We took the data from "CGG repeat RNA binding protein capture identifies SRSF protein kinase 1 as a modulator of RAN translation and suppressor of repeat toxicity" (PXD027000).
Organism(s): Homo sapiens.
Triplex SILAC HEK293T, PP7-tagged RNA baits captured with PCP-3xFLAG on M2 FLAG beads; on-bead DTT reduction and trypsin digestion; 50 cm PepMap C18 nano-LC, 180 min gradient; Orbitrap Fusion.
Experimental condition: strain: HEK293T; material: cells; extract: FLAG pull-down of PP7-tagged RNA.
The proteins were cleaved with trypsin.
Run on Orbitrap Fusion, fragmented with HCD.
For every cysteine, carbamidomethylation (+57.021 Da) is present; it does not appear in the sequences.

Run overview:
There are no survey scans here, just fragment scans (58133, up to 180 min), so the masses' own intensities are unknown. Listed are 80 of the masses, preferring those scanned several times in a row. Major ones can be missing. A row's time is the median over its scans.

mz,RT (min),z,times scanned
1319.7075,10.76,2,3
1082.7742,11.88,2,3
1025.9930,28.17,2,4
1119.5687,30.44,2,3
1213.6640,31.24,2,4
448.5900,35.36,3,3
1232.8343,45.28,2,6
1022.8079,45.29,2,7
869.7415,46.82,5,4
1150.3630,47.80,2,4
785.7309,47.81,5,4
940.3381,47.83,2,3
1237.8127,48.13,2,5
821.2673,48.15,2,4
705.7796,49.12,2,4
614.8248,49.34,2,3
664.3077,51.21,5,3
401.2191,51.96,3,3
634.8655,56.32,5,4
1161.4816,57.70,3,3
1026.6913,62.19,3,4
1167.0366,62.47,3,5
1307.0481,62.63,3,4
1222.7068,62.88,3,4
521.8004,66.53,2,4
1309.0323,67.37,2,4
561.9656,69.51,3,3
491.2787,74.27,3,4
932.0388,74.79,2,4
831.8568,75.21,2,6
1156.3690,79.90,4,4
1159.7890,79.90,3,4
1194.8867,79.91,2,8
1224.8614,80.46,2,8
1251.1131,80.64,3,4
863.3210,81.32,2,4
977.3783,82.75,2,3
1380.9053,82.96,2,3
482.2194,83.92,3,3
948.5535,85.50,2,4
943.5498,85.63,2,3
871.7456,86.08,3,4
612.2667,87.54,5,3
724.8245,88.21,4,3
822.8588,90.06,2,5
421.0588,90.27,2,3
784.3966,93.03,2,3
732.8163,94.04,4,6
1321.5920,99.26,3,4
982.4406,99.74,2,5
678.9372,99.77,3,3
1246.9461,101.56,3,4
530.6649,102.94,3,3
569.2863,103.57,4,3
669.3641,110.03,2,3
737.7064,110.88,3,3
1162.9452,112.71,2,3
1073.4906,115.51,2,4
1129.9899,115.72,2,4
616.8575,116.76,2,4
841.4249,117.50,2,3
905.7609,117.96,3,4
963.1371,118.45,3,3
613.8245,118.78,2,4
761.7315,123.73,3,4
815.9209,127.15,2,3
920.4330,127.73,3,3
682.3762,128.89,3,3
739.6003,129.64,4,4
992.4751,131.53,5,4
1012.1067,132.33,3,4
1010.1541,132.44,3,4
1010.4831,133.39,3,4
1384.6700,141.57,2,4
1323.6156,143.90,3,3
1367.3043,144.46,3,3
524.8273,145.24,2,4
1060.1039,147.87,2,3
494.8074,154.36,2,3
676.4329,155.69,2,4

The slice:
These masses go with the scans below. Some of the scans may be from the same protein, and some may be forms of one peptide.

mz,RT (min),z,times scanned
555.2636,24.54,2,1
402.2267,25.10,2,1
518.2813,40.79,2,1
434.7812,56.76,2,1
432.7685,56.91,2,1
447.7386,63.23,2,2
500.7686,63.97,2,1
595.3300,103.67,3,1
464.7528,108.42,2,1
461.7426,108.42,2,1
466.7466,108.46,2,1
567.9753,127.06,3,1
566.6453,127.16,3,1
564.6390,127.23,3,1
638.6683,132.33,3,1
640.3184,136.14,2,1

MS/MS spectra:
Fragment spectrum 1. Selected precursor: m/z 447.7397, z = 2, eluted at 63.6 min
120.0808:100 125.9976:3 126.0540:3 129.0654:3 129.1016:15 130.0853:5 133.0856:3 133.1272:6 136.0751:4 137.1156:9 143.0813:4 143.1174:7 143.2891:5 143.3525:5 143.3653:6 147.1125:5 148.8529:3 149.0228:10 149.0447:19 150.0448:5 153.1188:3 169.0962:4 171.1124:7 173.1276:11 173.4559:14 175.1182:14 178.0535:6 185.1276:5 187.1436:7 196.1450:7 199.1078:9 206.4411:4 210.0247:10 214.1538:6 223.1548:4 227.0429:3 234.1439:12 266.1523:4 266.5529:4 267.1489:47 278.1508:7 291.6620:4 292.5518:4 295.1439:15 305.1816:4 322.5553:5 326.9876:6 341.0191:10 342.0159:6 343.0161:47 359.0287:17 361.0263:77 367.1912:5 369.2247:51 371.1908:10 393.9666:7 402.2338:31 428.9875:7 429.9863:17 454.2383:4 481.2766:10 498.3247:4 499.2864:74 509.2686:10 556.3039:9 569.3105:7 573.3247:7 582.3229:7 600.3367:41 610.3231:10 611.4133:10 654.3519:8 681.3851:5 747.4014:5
Proposed peptide: FFTPPASK [high, 99%]
What each peak is:
| m/z | ion |
|---|---|
| 120.0808 | F immonium |
| 129.1016 | y(1)-H2O |
| 130.0853 | y(1)-NH3 |
| 147.1125 | y(1) |
| 234.1439 | y(2) |
| 267.1489 | a(2) |
| 291.6620 | y(6)-H2O 2+ |
| 295.1439 | b(2) |
| 305.1816 | y(3) |
| 402.2338 | y(4) |
| 481.2766 | y(5)-H2O |
| 499.2864 | y(5) |
| 582.3229 | y(6)-H2O |
| 600.3367 | y(6) |
| 747.4014 | y(7) |

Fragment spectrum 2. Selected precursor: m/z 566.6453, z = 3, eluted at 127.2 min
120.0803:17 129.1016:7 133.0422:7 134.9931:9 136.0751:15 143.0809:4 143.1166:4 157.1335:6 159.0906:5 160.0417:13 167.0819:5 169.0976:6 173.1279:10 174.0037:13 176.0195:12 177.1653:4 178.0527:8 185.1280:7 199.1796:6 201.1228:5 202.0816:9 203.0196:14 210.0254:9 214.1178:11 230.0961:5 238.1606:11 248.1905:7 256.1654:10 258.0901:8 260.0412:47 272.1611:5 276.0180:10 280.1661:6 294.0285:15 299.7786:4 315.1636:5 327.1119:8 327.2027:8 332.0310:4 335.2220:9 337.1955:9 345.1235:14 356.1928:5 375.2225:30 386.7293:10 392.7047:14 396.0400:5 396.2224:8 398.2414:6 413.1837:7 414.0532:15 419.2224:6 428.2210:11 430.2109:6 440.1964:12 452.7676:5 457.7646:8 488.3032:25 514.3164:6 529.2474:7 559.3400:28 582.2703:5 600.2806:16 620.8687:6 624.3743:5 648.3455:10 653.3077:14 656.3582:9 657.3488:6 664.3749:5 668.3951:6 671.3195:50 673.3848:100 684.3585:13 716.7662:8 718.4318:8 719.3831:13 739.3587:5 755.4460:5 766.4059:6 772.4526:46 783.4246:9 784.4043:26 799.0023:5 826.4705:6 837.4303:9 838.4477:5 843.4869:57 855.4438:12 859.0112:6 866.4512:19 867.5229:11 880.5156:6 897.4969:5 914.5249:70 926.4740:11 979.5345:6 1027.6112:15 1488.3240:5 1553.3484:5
Proposed peptide: CPSIAAAIAAVNALHGR[Label:13C(6)] [fairly high, 85%]; PCSIAAAIAAVNALHGR[Label:13C(6)] [very low, 10%]
The order of two neighbouring residues is in doubt.
What each peak is for the first candidate:
| m/z | ion |
|---|---|
| 133.0422 | a(1) |
| 143.0809 | internal-AA |
| 157.1335 | internal-IA-CO |
| 173.1279 | internal-SI-CO |
| 185.1280 | internal-IA |
| 201.1228 | internal-SI |
| 214.1178 | internal-VN |
| 230.0961 | a(2) |
| 238.1606 | y(2) |
| 256.1654 | internal-IAA |
| 258.0901 | b(2) |
| 272.1611 | internal-SIA |
| 327.1119 | b(3)-H2O |
| 327.2027 | internal-IAAA |
| 337.1955 | y(6) 2+ |
| 345.1235 | b(3) |
| 356.1928 | internal-AAVN |
| 375.2225 | y(3) |
| 386.7293 | y(7) 2+ |
| 398.2414 | internal-VNAL |
| 440.1964 | b(4)-H2O |
| 457.7646 | y(9) 2+ |
| 488.3032 | y(4) |
| 529.2474 | b(5) |
| 559.3400 | y(5) |
| 582.2703 | b(6)-H2O |
| 600.2806 | b(6) |
| 620.8687 | y(13) 2+ |
| 653.3077 | b(7)-H2O |
| 656.3582 | y(6)-NH3 |
| 671.3195 | b(7) |
| 673.3848 | y(6) |
| 772.4526 | y(7) |
| 784.4043 | b(8) |
| 826.4705 | y(8)-NH3 |
| 837.4303 | b(9)-H2O |
| 843.4869 | y(8) |
| 855.4438 | b(9) |
| 897.4969 | y(9)-NH3 |
| 914.5249 | y(9) |
| 926.4740 | b(10) |
| 1027.6112 | y(10) |

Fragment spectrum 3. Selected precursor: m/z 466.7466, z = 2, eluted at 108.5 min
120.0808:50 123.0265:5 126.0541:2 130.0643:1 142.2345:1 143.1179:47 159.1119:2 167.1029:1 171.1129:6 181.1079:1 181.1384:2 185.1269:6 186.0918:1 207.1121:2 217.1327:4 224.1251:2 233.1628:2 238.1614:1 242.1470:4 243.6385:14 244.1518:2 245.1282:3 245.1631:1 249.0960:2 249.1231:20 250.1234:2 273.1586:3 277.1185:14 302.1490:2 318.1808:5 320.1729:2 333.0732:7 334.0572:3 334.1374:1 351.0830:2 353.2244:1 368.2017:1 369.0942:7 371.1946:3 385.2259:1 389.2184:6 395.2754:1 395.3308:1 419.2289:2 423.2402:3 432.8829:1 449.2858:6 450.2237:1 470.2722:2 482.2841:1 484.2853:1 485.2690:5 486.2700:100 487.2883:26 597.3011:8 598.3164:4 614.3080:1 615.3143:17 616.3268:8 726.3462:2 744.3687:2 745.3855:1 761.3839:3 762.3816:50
Proposed peptide: GIFEPFGR[Label:13C(6)15N(4)] [high, 99%]
What each peak is:
| m/z | ion |
|---|---|
| 120.0808 | F immonium |
| 143.1179 | a(2) |
| 171.1129 | b(2) |
| 185.1269 | y(1) |
| 217.1327 | internal-PF-CO |
| 242.1470 | y(2) |
| 243.6385 | y(4) 2+ |
| 245.1282 | internal-PF |
| 249.1231 | internal-FE-CO |
| 277.1185 | internal-FE |
| 302.1490 | internal-PFG |
| 318.1808 | b(3) |
| 389.2184 | y(3) |
| 486.2700 | y(4) |
| 597.3011 | y(5)-H2O |
| 615.3143 | y(5) |
| 744.3687 | y(6)-H2O |
| 762.3816 | y(6) |

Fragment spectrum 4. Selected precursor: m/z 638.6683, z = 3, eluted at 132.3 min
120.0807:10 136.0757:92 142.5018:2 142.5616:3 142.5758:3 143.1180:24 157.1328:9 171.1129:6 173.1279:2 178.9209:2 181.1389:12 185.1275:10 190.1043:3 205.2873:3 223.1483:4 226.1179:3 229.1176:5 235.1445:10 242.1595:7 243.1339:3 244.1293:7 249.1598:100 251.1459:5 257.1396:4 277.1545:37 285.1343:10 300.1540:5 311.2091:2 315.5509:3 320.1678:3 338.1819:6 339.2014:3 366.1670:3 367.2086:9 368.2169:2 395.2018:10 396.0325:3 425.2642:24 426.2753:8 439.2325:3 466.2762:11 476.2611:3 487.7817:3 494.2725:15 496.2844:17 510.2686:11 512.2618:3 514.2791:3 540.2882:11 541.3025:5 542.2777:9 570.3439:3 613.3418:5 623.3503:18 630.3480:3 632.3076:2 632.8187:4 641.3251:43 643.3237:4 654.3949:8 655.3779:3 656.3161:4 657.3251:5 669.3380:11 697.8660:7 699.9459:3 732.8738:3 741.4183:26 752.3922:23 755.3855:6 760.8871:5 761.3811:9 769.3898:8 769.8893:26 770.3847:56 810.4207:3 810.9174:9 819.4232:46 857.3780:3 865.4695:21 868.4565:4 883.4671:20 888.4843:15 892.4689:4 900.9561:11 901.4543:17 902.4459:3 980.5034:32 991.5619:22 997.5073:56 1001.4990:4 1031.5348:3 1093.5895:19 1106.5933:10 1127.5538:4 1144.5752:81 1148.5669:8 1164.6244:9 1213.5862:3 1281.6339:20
Proposed peptide: LYVGSLHFNITEDMLR[Label:13C(6)] [high, 99%]
What each peak is:
| m/z | ion |
|---|---|
| 120.0807 | F immonium |
| 136.0757 | Y immonium |
| 181.1389 | y(1) |
| 226.1179 | internal-VGS-H2O |
| 244.1293 | internal-VGS |
| 249.1598 | a(2) |
| 257.1396 | internal-HF-CO |
| 277.1545 | b(2) |
| 285.1343 | internal-HF |
| 338.1819 | internal-SLH |
| 395.2018 | internal-GSLH |
| 425.2642 | y(3) |
| 512.2618 | internal-LHFN |
| 540.2882 | y(4) |
| 641.3251 | y(10) 2+ |
| 669.3380 | y(5) |
| 697.8660 | y(11) 2+ |
| 760.8871 | y(13)-H2O 2+ |
| 761.3811 | y(13)-NH3 2+ |
| 769.8893 | y(13) 2+ |
| 770.3847 | y(6) |
| 810.4207 | y(14)-H2O 2+ |
| 810.9174 | y(14)-NH3 2+ |
| 819.4232 | y(14) 2+ |
| 883.4671 | y(7) |
| 900.9561 | y(15) 2+ |
| 901.4543 | y(15) 2+ M+1 |
| 997.5073 | y(8) |
| 1031.5348 | b(9) |
| 1127.5538 | y(9)-NH3 |
| 1144.5752 | y(9) |
| 1281.6339 | y(10) |

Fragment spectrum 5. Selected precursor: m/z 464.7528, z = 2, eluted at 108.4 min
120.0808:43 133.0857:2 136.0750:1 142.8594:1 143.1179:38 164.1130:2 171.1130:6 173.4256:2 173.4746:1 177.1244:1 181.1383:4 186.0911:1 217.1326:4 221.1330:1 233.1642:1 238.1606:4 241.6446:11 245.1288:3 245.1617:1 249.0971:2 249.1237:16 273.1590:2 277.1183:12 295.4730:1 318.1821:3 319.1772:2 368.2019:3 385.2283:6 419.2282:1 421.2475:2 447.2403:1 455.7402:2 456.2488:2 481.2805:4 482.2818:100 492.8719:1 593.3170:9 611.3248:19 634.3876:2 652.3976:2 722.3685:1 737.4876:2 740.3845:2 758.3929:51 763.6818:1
Compared with scan 3, the neutral mass is about 3.99 Da lighter. The peaks in common include that scan's b(2) and b(3). Shifted by that mass, divided by the ion's charge: that scan's y(1) to 181.1383, y(2) to 238.1606, y(3) to 385.2283, y(4) to 482.2818, y(4) 2+ to 241.6446.
Proposed peptide: GIFEPFGR[Label:13C(6)] [high, 99%]
What each peak is:
| m/z | ion |
|---|---|
| 120.0808 | F immonium |
| 143.1179 | a(2) |
| 164.1130 | y(1)-NH3 |
| 171.1130 | b(2) |
| 181.1383 | y(1) |
| 217.1326 | internal-PF-CO |
| 221.1330 | y(2)-NH3 |
| 238.1606 | y(2) |
| 241.6446 | y(4) 2+ |
| 245.1288 | internal-PF |
| 249.1237 | internal-FE-CO |
| 277.1183 | internal-FE |
| 318.1821 | b(3) |
| 368.2019 | y(3)-NH3 |
| 385.2283 | y(3) |
| 482.2818 | y(4) |
| 593.3170 | y(5)-H2O |
| 611.3248 | y(5) |
| 740.3845 | y(6)-H2O |
| 758.3929 | y(6) |

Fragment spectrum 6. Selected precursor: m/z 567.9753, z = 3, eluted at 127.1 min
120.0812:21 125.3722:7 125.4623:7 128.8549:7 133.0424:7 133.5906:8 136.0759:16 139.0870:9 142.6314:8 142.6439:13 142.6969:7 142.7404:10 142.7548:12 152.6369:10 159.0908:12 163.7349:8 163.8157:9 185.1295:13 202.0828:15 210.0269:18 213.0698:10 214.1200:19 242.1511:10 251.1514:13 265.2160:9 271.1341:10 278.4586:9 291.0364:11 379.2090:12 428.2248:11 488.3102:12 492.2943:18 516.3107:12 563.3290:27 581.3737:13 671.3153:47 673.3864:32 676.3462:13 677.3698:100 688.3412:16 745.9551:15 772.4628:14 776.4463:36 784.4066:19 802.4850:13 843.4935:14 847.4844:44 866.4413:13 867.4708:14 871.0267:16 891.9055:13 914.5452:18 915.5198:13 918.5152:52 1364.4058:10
Relative to scan 2, this peptide measures about 3.99 Da heavier. Shared peaks include that scan's b(7) and b(8). Moved by the same mass: scan 2's y(2) to 242.1511, y(3) to 379.2090, y(4) to 492.2943, y(5) to 563.3290, y(6) to 677.3698.
Proposed peptide: CPSIAAAIAAVNALHGR[Label:13C(6)15N(4)] [high, 99%]
What each peak is:
| m/z | ion |
|---|---|
| 133.0424 | a(1) |
| 185.1295 | y(1) |
| 214.1200 | internal-VN |
| 242.1511 | y(2) |
| 251.1514 | internal-LH |
| 379.2090 | y(3) |
| 492.2943 | y(4) |
| 516.3107 | y(10) 2+ |
| 563.3290 | y(5) |
| 671.3153 | b(7) |
| 677.3698 | y(6) |
| 776.4463 | y(7) |
| 784.4066 | b(8) |
| 847.4844 | y(8) |
| 918.5152 | y(9) |

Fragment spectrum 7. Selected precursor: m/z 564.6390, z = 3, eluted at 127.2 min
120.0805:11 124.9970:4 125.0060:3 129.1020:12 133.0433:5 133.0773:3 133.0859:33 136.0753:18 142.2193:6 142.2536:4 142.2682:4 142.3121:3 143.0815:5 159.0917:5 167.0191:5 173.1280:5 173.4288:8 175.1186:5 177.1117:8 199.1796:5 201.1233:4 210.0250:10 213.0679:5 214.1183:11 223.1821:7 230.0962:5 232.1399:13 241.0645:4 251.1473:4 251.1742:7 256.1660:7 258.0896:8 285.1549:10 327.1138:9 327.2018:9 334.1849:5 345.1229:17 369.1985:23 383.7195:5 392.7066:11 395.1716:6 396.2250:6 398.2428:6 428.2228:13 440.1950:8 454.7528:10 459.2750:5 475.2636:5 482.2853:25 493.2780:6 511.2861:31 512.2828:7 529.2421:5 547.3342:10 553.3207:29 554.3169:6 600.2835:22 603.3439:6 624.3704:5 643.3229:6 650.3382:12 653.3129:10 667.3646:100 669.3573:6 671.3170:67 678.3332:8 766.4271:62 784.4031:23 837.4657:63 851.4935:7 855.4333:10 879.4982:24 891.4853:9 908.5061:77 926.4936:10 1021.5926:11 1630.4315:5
Against scan 2, this peptide measures about 6.02 Da lighter. The peaks in common include that scan's b(2), b(3), b(5), b(6), b(7), b(8) and b(9). Shifted by that mass: scan 2's y(2) to 232.1399, y(3) to 369.1985, y(4) to 482.2853, y(5) to 553.3207, y(6) to 667.3646.
Proposed peptide: CPSIAAAIAAVNALHGR [fairly high, 95%]
What each peak is:
| m/z | ion |
|---|---|
| 133.0433 | a(1) |
| 143.0815 | internal-AA |
| 173.1280 | internal-SI-CO |
| 175.1186 | y(1) |
| 201.1233 | internal-SI |
| 214.1183 | internal-VN |
| 230.0962 | a(2) |
| 232.1399 | y(2) |
| 256.1660 | internal-IAA |
| 258.0896 | b(2) |
| 285.1549 | internal-AVN |
| 327.1138 | b(3)-H2O |
| 327.2018 | internal-IAAA |
| 334.1849 | y(6) 2+ |
| 345.1229 | b(3) |
| 369.1985 | y(3) |
| 383.7195 | y(7) 2+ |
| 440.1950 | b(4)-H2O |
| 454.7528 | y(9) 2+ |
| 482.2853 | y(4) |
| 511.2861 | internal-PSIAAA |
| 529.2421 | b(5) |
| 553.3207 | y(5) |
| 600.2835 | b(6) |
| 643.3229 | a(7) |
| 650.3382 | y(6)-NH3 |
| 653.3129 | b(7)-H2O |
| 667.3646 | y(6) |
| 671.3170 | b(7) |
| 766.4271 | y(7) |
| 784.4031 | b(8) |
| 837.4657 | y(8) |
| 855.4333 | b(9) |
| 891.4853 | y(9)-NH3 |
| 908.5061 | y(9) |
| 1021.5926 | y(10) |

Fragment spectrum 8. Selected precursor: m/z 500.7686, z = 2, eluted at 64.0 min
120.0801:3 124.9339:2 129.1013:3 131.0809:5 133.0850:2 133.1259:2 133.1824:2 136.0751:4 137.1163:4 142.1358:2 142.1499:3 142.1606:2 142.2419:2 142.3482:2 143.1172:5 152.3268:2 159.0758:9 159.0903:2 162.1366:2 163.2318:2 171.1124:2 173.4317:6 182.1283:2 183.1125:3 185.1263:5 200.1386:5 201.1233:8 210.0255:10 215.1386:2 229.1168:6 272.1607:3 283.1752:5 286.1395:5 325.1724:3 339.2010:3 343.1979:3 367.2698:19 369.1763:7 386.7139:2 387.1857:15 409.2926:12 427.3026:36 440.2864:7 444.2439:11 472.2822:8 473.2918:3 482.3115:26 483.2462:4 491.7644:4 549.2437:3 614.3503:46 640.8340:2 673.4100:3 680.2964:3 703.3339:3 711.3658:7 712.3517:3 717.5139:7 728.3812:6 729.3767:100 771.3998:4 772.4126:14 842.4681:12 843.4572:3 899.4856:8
Proposed peptide: TGIDLGTTGR[Label:13C(6)15N(4)] [high, 99%]
What each peak is:
| m/z | ion |
|---|---|
| 131.0809 | a(2) |
| 143.1172 | internal-GI-CO |
| 159.0758 | b(2) |
| 171.1124 | internal-GI |
| 185.1263 | y(1) |
| 201.1233 | internal-ID-CO |
| 229.1168 | internal-ID |
| 272.1607 | b(3) |
| 286.1395 | internal-GID |
| 343.1979 | y(3) |
| 369.1763 | b(4)-H2O |
| 387.1857 | b(4) |
| 444.2439 | y(4) |
| 483.2462 | y(5)-H2O |
| 491.7644 | parent-H2O 2+ |
| 614.3503 | y(6) |
| 711.3658 | y(7)-H2O |
| 712.3517 | y(7)-NH3 |
| 729.3767 | y(7) |
| 842.4681 | y(8) |
| 899.4856 | y(9) |

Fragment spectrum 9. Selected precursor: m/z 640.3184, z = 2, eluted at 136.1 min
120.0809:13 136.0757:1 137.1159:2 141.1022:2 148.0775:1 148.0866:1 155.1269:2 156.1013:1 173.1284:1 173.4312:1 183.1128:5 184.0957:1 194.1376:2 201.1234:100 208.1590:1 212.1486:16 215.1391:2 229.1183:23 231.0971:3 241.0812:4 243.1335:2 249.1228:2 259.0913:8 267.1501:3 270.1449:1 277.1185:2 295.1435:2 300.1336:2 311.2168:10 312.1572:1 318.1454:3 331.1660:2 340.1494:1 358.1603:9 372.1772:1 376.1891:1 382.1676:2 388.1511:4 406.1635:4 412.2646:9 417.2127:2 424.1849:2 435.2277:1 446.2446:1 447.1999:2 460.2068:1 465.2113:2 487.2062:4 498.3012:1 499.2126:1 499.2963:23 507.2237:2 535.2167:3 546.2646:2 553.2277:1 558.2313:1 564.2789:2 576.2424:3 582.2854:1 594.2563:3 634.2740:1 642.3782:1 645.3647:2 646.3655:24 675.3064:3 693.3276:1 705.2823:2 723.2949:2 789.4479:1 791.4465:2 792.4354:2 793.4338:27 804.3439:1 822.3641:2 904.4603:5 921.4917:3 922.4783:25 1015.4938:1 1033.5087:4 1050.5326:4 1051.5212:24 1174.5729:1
Proposed peptide: DLEEFFSTVGK[Label:13C(6)15N(2)] [high, 99%]
What each peak is:
| m/z | ion |
|---|---|
| 120.0809 | F immonium |
| 137.1159 | y(1)-H2O |
| 155.1269 | y(1) |
| 194.1376 | y(2)-H2O |
| 201.1234 | a(2) |
| 212.1486 | y(2) |
| 215.1391 | internal-LE-CO |
| 229.1183 | b(2) |
| 231.0971 | internal-EE-CO |
| 241.0812 | internal-EE-H2O |
| 243.1335 | internal-LE |
| 249.1228 | internal-EF-CO |
| 259.0913 | internal-EE |
| 267.1501 | internal-FF-CO |
| 277.1185 | internal-EF |
| 295.1435 | internal-FF |
| 311.2168 | y(3) |
| 340.1494 | b(3)-H2O |
| 358.1603 | b(3) |
| 372.1772 | internal-LEE |
| 388.1511 | internal-EEF-H2O |
| 406.1635 | internal-EEF |
| 412.2646 | y(4) |
| 424.1849 | internal-EFF |
| 487.2062 | b(4) |
| 499.2963 | y(5) |
| 553.2277 | internal-EEFF |
| 634.2740 | b(5) |
| 646.3655 | y(6) |
| 793.4338 | y(7) |
| 904.4603 | y(8)-H2O |
| 922.4783 | y(8) |
| 1033.5087 | y(9)-H2O |
| 1051.5212 | y(9) |

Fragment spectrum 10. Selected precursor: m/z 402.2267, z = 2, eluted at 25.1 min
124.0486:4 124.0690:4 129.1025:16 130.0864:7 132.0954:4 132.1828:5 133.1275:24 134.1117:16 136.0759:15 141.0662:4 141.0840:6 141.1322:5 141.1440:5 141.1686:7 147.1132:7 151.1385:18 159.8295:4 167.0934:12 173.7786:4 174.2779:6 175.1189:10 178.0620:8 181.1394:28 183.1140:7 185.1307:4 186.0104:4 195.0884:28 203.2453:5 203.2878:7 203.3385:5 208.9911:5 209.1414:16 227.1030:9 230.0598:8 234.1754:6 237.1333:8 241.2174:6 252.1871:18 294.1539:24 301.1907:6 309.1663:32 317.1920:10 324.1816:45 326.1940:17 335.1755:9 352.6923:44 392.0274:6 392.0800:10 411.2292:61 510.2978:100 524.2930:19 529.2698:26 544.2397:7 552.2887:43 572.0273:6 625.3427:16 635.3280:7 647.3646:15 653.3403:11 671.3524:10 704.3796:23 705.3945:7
Proposed peptide: VGHVTER[Label:13C(6)] [high, 99%]
What each peak is:
| m/z | ion |
|---|---|
| 129.1025 | a(2) |
| 181.1394 | y(1) |
| 294.1539 | b(3) |
| 324.1816 | y(5) 2+ |
| 352.6923 | y(6) 2+ |
| 411.2292 | y(3) |
| 510.2978 | y(4) |
| 704.3796 | y(6) |

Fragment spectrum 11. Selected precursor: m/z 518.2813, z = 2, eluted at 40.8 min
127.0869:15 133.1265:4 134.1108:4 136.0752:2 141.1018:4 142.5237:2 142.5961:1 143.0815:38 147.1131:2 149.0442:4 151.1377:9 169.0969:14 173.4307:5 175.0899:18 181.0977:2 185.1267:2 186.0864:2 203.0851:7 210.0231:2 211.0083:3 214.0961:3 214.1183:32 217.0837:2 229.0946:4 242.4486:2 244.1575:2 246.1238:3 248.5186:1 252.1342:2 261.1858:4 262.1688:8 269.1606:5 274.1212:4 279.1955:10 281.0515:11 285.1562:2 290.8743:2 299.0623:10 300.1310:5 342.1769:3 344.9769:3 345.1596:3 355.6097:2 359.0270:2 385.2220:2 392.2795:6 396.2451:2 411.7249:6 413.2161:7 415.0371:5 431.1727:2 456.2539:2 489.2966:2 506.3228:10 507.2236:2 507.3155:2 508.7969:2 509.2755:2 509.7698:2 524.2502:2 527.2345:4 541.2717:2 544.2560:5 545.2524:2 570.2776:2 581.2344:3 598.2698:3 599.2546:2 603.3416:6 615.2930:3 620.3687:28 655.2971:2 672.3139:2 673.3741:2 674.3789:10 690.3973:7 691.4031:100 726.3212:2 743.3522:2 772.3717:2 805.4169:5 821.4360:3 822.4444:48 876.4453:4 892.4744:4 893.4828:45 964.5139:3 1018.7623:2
Proposed peptide: AAAMANNLQK[Label:2H(4)] [high, 99%]
What each peak is:
| m/z | ion |
|---|---|
| 133.1265 | y(1)-H2O |
| 134.1108 | y(1)-NH3 |
| 143.0815 | b(2) |
| 151.1377 | y(1) |
| 175.0899 | internal-AM-CO |
| 186.0864 | internal-AN |
| 203.0851 | internal-AM |
| 214.1183 | b(3) |
| 229.0946 | internal-NN |
| 261.1858 | y(2)-H2O |
| 262.1688 | y(2)-NH3 |
| 274.1212 | internal-AAM |
| 279.1955 | y(2) |
| 300.1310 | internal-ANN |
| 342.1769 | internal-NNL |
| 345.1596 | b(4) |
| 392.2795 | y(3) |
| 411.7249 | y(7) 2+ |
| 413.2161 | internal-ANNL |
| 431.1727 | internal-MANN |
| 489.2966 | y(4)-NH3 |
| 506.3228 | y(4) |
| 509.2755 | parent-H2O 2+ |
| 509.7698 | parent-NH3 2+ |
| 603.3416 | y(5)-NH3 |
| 620.3687 | y(5) |
| 674.3789 | y(6)-NH3 |
| 691.4031 | y(6) |
| 805.4169 | y(7)-NH3 |
| 822.4444 | y(7) |
| 876.4453 | y(8)-NH3 |
| 893.4828 | y(8) |
| 964.5139 | y(9) |

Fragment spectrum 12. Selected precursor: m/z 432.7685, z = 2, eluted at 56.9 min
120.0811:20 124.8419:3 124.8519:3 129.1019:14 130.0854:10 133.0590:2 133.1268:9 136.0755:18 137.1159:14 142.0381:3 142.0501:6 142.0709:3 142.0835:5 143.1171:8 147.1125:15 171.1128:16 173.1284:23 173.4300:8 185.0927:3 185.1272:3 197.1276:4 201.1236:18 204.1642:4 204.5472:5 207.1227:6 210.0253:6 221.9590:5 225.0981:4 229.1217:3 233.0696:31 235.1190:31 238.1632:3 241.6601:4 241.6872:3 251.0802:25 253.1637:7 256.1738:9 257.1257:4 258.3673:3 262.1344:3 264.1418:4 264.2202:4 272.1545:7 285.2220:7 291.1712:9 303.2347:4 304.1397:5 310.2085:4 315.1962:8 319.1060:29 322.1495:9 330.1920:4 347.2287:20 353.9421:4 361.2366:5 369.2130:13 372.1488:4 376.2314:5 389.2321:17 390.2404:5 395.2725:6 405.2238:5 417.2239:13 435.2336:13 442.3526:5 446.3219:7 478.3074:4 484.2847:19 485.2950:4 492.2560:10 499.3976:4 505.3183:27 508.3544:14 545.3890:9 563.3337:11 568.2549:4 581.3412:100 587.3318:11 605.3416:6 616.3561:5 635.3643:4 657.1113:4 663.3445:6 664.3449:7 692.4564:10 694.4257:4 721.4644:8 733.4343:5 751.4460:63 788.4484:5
Proposed peptide: IGLPHSIK [high, 99%]
What each peak is:
| m/z | ion |
|---|---|
| 129.1019 | y(1)-H2O |
| 130.0854 | y(1)-NH3 |
| 143.1171 | a(2) |
| 147.1125 | y(1) |
| 171.1128 | b(2) |
| 291.1712 | y(5) 2+ |
| 304.1397 | internal-PHS-H2O |
| 322.1495 | internal-PHS |
| 347.2287 | y(3) |
| 376.2314 | y(7) 2+ |
| 405.2238 | internal-GLPH |
| 435.2336 | internal-LPHS |
| 484.2847 | y(4) |
| 563.3337 | y(5)-H2O |
| 581.3412 | y(5) |
| 587.3318 | b(6)-H2O |
| 605.3416 | b(6) |
| 694.4257 | y(6) |
| 733.4343 | y(7)-H2O |
| 751.4460 | y(7) |

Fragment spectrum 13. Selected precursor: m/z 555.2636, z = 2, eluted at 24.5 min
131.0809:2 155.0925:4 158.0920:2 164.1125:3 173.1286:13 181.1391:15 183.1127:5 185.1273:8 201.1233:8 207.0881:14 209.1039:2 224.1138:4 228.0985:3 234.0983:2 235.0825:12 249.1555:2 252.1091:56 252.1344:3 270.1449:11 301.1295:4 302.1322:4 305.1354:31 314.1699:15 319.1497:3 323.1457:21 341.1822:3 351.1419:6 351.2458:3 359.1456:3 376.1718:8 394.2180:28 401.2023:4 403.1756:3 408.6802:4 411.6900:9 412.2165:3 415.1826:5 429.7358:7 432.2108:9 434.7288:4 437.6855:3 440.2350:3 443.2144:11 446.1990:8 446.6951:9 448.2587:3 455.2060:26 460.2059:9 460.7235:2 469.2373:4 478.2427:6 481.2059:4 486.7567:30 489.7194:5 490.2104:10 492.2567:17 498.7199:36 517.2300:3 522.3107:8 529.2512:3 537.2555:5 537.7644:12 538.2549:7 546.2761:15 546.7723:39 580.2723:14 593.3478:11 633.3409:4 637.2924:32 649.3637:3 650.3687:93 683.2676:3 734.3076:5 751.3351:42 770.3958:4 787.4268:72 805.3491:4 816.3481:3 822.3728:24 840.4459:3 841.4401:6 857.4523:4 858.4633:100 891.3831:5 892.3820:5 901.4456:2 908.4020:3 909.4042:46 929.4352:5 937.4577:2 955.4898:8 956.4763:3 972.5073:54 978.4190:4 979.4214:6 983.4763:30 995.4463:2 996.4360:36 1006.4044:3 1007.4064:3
Proposed peptide: LSSANGHEER[Label:13C(6)15N(4)] [high, 99%]
What each peak is:
| m/z | ion |
|---|---|
| 173.1286 | a(2) |
| 183.1127 | b(2)-H2O |
| 185.1273 | y(1) |
| 201.1233 | b(2) |
| 270.1449 | b(3)-H2O |
| 314.1699 | y(2) |
| 319.1497 | y(5) 2+ |
| 341.1822 | b(4)-H2O |
| 376.1718 | y(6) 2+ |
| 403.1756 | y(7)-NH3 2+ |
| 411.6900 | y(7) 2+ |
| 443.2144 | y(3) |
| 446.1990 | y(8)-H2O 2+ |
| 446.6951 | y(8)-NH3 2+ |
| 455.2060 | y(8) 2+ |
| 489.7194 | y(9)-H2O 2+ |
| 490.2104 | y(9)-NH3 2+ |
| 498.7199 | y(9) 2+ |
| 580.2723 | y(4) |
| 637.2924 | y(5) |
| 734.3076 | y(6)-NH3 |
| 751.3351 | y(6) |
| 805.3491 | y(7)-NH3 |
| 822.3728 | y(7) |
| 892.3820 | y(8)-NH3 |
| 909.4042 | y(8) |
| 978.4190 | y(9)-H2O |
| 996.4360 | y(9) |

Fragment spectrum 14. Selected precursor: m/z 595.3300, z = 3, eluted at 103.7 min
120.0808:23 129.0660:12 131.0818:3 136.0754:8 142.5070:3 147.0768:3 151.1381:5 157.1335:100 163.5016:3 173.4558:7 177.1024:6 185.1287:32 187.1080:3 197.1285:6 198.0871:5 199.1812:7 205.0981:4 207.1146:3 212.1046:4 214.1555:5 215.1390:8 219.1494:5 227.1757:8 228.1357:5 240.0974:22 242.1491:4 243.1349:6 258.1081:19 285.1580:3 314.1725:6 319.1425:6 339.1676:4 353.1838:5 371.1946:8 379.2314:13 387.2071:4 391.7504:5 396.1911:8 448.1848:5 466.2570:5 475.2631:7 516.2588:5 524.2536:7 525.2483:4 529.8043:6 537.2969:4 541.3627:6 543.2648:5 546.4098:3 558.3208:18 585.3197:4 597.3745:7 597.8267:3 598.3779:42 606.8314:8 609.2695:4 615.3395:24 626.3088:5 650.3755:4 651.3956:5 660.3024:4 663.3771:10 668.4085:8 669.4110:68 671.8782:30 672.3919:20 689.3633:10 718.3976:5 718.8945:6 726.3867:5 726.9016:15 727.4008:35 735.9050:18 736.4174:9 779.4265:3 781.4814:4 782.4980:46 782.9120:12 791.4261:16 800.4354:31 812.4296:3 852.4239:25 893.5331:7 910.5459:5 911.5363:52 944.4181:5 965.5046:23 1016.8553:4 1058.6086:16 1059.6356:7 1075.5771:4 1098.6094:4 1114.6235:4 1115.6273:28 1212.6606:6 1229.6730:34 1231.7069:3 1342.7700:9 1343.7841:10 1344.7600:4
Proposed peptide: ALEQLNGFELAGR[Label:13C(6)]PMK[Label:2H(4)] [high, 99%]
What each peak is:
| m/z | ion |
|---|---|
| 120.0808 | F immonium |
| 129.0660 | internal-AG |
| 151.1381 | y(1) |
| 157.1335 | a(2) |
| 177.1024 | internal-GF-CO |
| 185.1287 | b(2) |
| 205.0981 | internal-GF |
| 214.1555 | internal-QL-CO |
| 215.1390 | internal-LE-CO |
| 228.1357 | internal-LN |
| 240.0974 | internal-EQ-H2O |
| 242.1491 | internal-QL |
| 243.1349 | internal-LE |
| 258.1081 | internal-EQ |
| 285.1580 | internal-LNG |
| 314.1725 | b(3) |
| 319.1425 | internal-NGF |
| 353.1838 | internal-LEQ-H2O |
| 371.1946 | internal-LEQ |
| 379.2314 | y(3) |
| 391.7504 | y(7) 2+ |
| 448.1848 | internal-NGFE |
| 529.8043 | y(9) 2+ |
| 537.2969 | b(5)-H2O |
| 541.3627 | y(4) |
| 558.3208 | y(10) 2+ |
| 598.3779 | y(5) |
| 606.8314 | y(11)-NH3 2+ |
| 615.3395 | y(11) 2+ |
| 663.3771 | y(12)-NH3 2+ |
| 669.4110 | y(6) |
| 671.8782 | y(12) 2+ |
| 726.3867 | b(7) |
| 726.9016 | y(13)-H2O 2+ |
| 727.4008 | y(13)-NH3 2+ |
| 735.9050 | y(13) 2+ |
| 782.4980 | y(7) |
| 791.4261 | y(14)-H2O 2+ |
| 800.4354 | y(14) 2+ |
| 893.5331 | y(8)-H2O |
| 911.5363 | y(8) |
| 1058.6086 | y(9) |
| 1098.6094 | y(10)-NH3 |
| 1115.6273 | y(10) |
| 1212.6606 | y(11)-NH3 |
| 1229.6730 | y(11) |
| 1342.7700 | y(12) |
| 1343.7841 | y(12) M+1 |

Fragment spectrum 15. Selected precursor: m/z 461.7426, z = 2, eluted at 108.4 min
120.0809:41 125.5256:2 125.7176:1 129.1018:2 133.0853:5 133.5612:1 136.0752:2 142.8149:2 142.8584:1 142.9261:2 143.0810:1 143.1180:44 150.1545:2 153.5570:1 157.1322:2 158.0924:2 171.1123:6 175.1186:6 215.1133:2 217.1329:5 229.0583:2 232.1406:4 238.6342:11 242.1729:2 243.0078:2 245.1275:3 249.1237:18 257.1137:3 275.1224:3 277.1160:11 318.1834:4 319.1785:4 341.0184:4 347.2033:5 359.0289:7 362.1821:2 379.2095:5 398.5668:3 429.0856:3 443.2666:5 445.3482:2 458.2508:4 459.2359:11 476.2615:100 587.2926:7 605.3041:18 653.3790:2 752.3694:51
Relative to scan 5, this peptide measures about 6.02 Da lighter. The peaks in common include scan 5's b(2) and b(3). Moved by the same mass, divided by the ion's charge: scan 5's y(1) to 175.1186, y(2) to 232.1406, y(3) to 379.2095, y(4) to 476.2615, y(4) 2+ to 238.6342.
Proposed peptide: GIFEPFGR [high, 99%]
What each peak is:
| m/z | ion |
|---|---|
| 120.0809 | F immonium |
| 143.1180 | a(2) |
| 158.0924 | y(1)-NH3 |
| 171.1123 | b(2) |
| 175.1186 | y(1) |
| 215.1133 | y(2)-NH3 |
| 217.1329 | internal-PF-CO |
| 232.1406 | y(2) |
| 238.6342 | y(4) 2+ |
| 245.1275 | internal-PF |
| 249.1237 | internal-FE-CO |
| 277.1160 | internal-FE |
| 318.1834 | b(3) |
| 362.1821 | y(3)-NH3 |
| 379.2095 | y(3) |
| 458.2508 | y(4)-H2O |
| 459.2359 | y(4)-NH3 |
| 476.2615 | y(4) |
| 587.2926 | y(5)-H2O |
| 605.3041 | y(5) |
| 752.3694 | y(6) |

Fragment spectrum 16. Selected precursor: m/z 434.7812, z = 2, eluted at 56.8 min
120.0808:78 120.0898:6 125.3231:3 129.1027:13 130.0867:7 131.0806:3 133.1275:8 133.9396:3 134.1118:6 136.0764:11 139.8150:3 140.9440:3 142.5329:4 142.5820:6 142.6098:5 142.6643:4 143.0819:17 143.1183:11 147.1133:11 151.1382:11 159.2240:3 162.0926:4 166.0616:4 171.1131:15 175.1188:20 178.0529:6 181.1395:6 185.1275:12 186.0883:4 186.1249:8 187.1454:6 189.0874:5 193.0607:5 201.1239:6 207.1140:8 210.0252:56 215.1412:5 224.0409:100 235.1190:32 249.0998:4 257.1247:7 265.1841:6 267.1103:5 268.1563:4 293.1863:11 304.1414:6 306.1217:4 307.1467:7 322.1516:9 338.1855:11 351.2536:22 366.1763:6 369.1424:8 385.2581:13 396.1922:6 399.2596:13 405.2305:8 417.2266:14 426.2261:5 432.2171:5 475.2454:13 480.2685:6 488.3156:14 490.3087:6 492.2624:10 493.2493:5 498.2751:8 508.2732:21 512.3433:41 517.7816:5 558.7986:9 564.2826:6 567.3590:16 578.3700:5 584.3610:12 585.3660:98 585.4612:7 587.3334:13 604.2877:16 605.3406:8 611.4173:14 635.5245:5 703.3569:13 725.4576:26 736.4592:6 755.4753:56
Compared with scan 12, this peptide measures about 4.03 Da heavier. Shared peaks include that scan's b(2) and b(6). Shifted by that mass, divided by the ion's charge: that scan's y(1) to 151.1382, y(3) to 351.2536, y(4) to 488.3156, y(5) to 585.3660, y(5) 2+ to 293.1863.
Proposed peptide: IGLPHSIK[Label:2H(4)] [high, 99%]
What each peak is:
| m/z | ion |
|---|---|
| 133.1275 | y(1)-H2O |
| 134.1118 | y(1)-NH3 |
| 143.1183 | a(2) |
| 151.1382 | y(1) |
| 171.1131 | b(2) |
| 293.1863 | y(5) 2+ |
| 304.1414 | internal-PHS-H2O |
| 322.1516 | internal-PHS |
| 338.1855 | internal-HSI |
| 351.2536 | y(3) |
| 488.3156 | y(4) |
| 567.3590 | y(5)-H2O |
| 585.3660 | y(5) |
| 587.3334 | b(6)-H2O |
| 605.3406 | b(6) |
| 755.4753 | y(7) |

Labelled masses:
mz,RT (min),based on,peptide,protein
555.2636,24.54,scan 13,LSSANGHEER[Label:13C(6)15N(4)],RBM39
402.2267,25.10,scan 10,VGHVTER[Label:13C(6)],RBM39 (or a close relative)
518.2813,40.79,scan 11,AAAMANNLQK[Label:2H(4)],RBM39
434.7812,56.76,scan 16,IGLPHSIK[Label:2H(4)],RBM39
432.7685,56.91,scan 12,IGLPHSIK,RBM39
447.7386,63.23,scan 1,FFTPPASK,VIRMA
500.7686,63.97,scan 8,TGIDLGTTGR[Label:13C(6)15N(4)],RBM39
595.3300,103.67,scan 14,ALEQLNGFELAGR[Label:13C(6)]PMK[Label:2H(4)],RBM39
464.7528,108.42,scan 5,GIFEPFGR[Label:13C(6)],RBM39
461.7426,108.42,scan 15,GIFEPFGR,RBM39
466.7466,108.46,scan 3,GIFEPFGR[Label:13C(6)15N(4)],RBM39
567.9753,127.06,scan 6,CPSIAAAIAAVNALHGR[Label:13C(6)15N(4)],RBM39
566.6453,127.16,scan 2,CPSIAAAIAAVNALHGR[Label:13C(6)],RBM39
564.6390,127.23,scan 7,CPSIAAAIAAVNALHGR,RBM39
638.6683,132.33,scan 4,LYVGSLHFNITEDMLR[Label:13C(6)],RBM39 (or a close relative)
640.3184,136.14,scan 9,DLEEFFSTVGK[Label:13C(6)15N(2)],RBM39

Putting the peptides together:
- Scans 2, 3, 4, 5, 6, 7, 8, 9, 10, 11, 12, 13, 14, 15 and 16: 10 peptides of RNA-binding protein 39 (RBM39, Q14498). These scans cover residues 22-31, 112-119, 168-178, 235-244, 252-275, 307-329, 347-356 and 478-494 of its 530 residues. 2 of the peptides could also come from a close relative.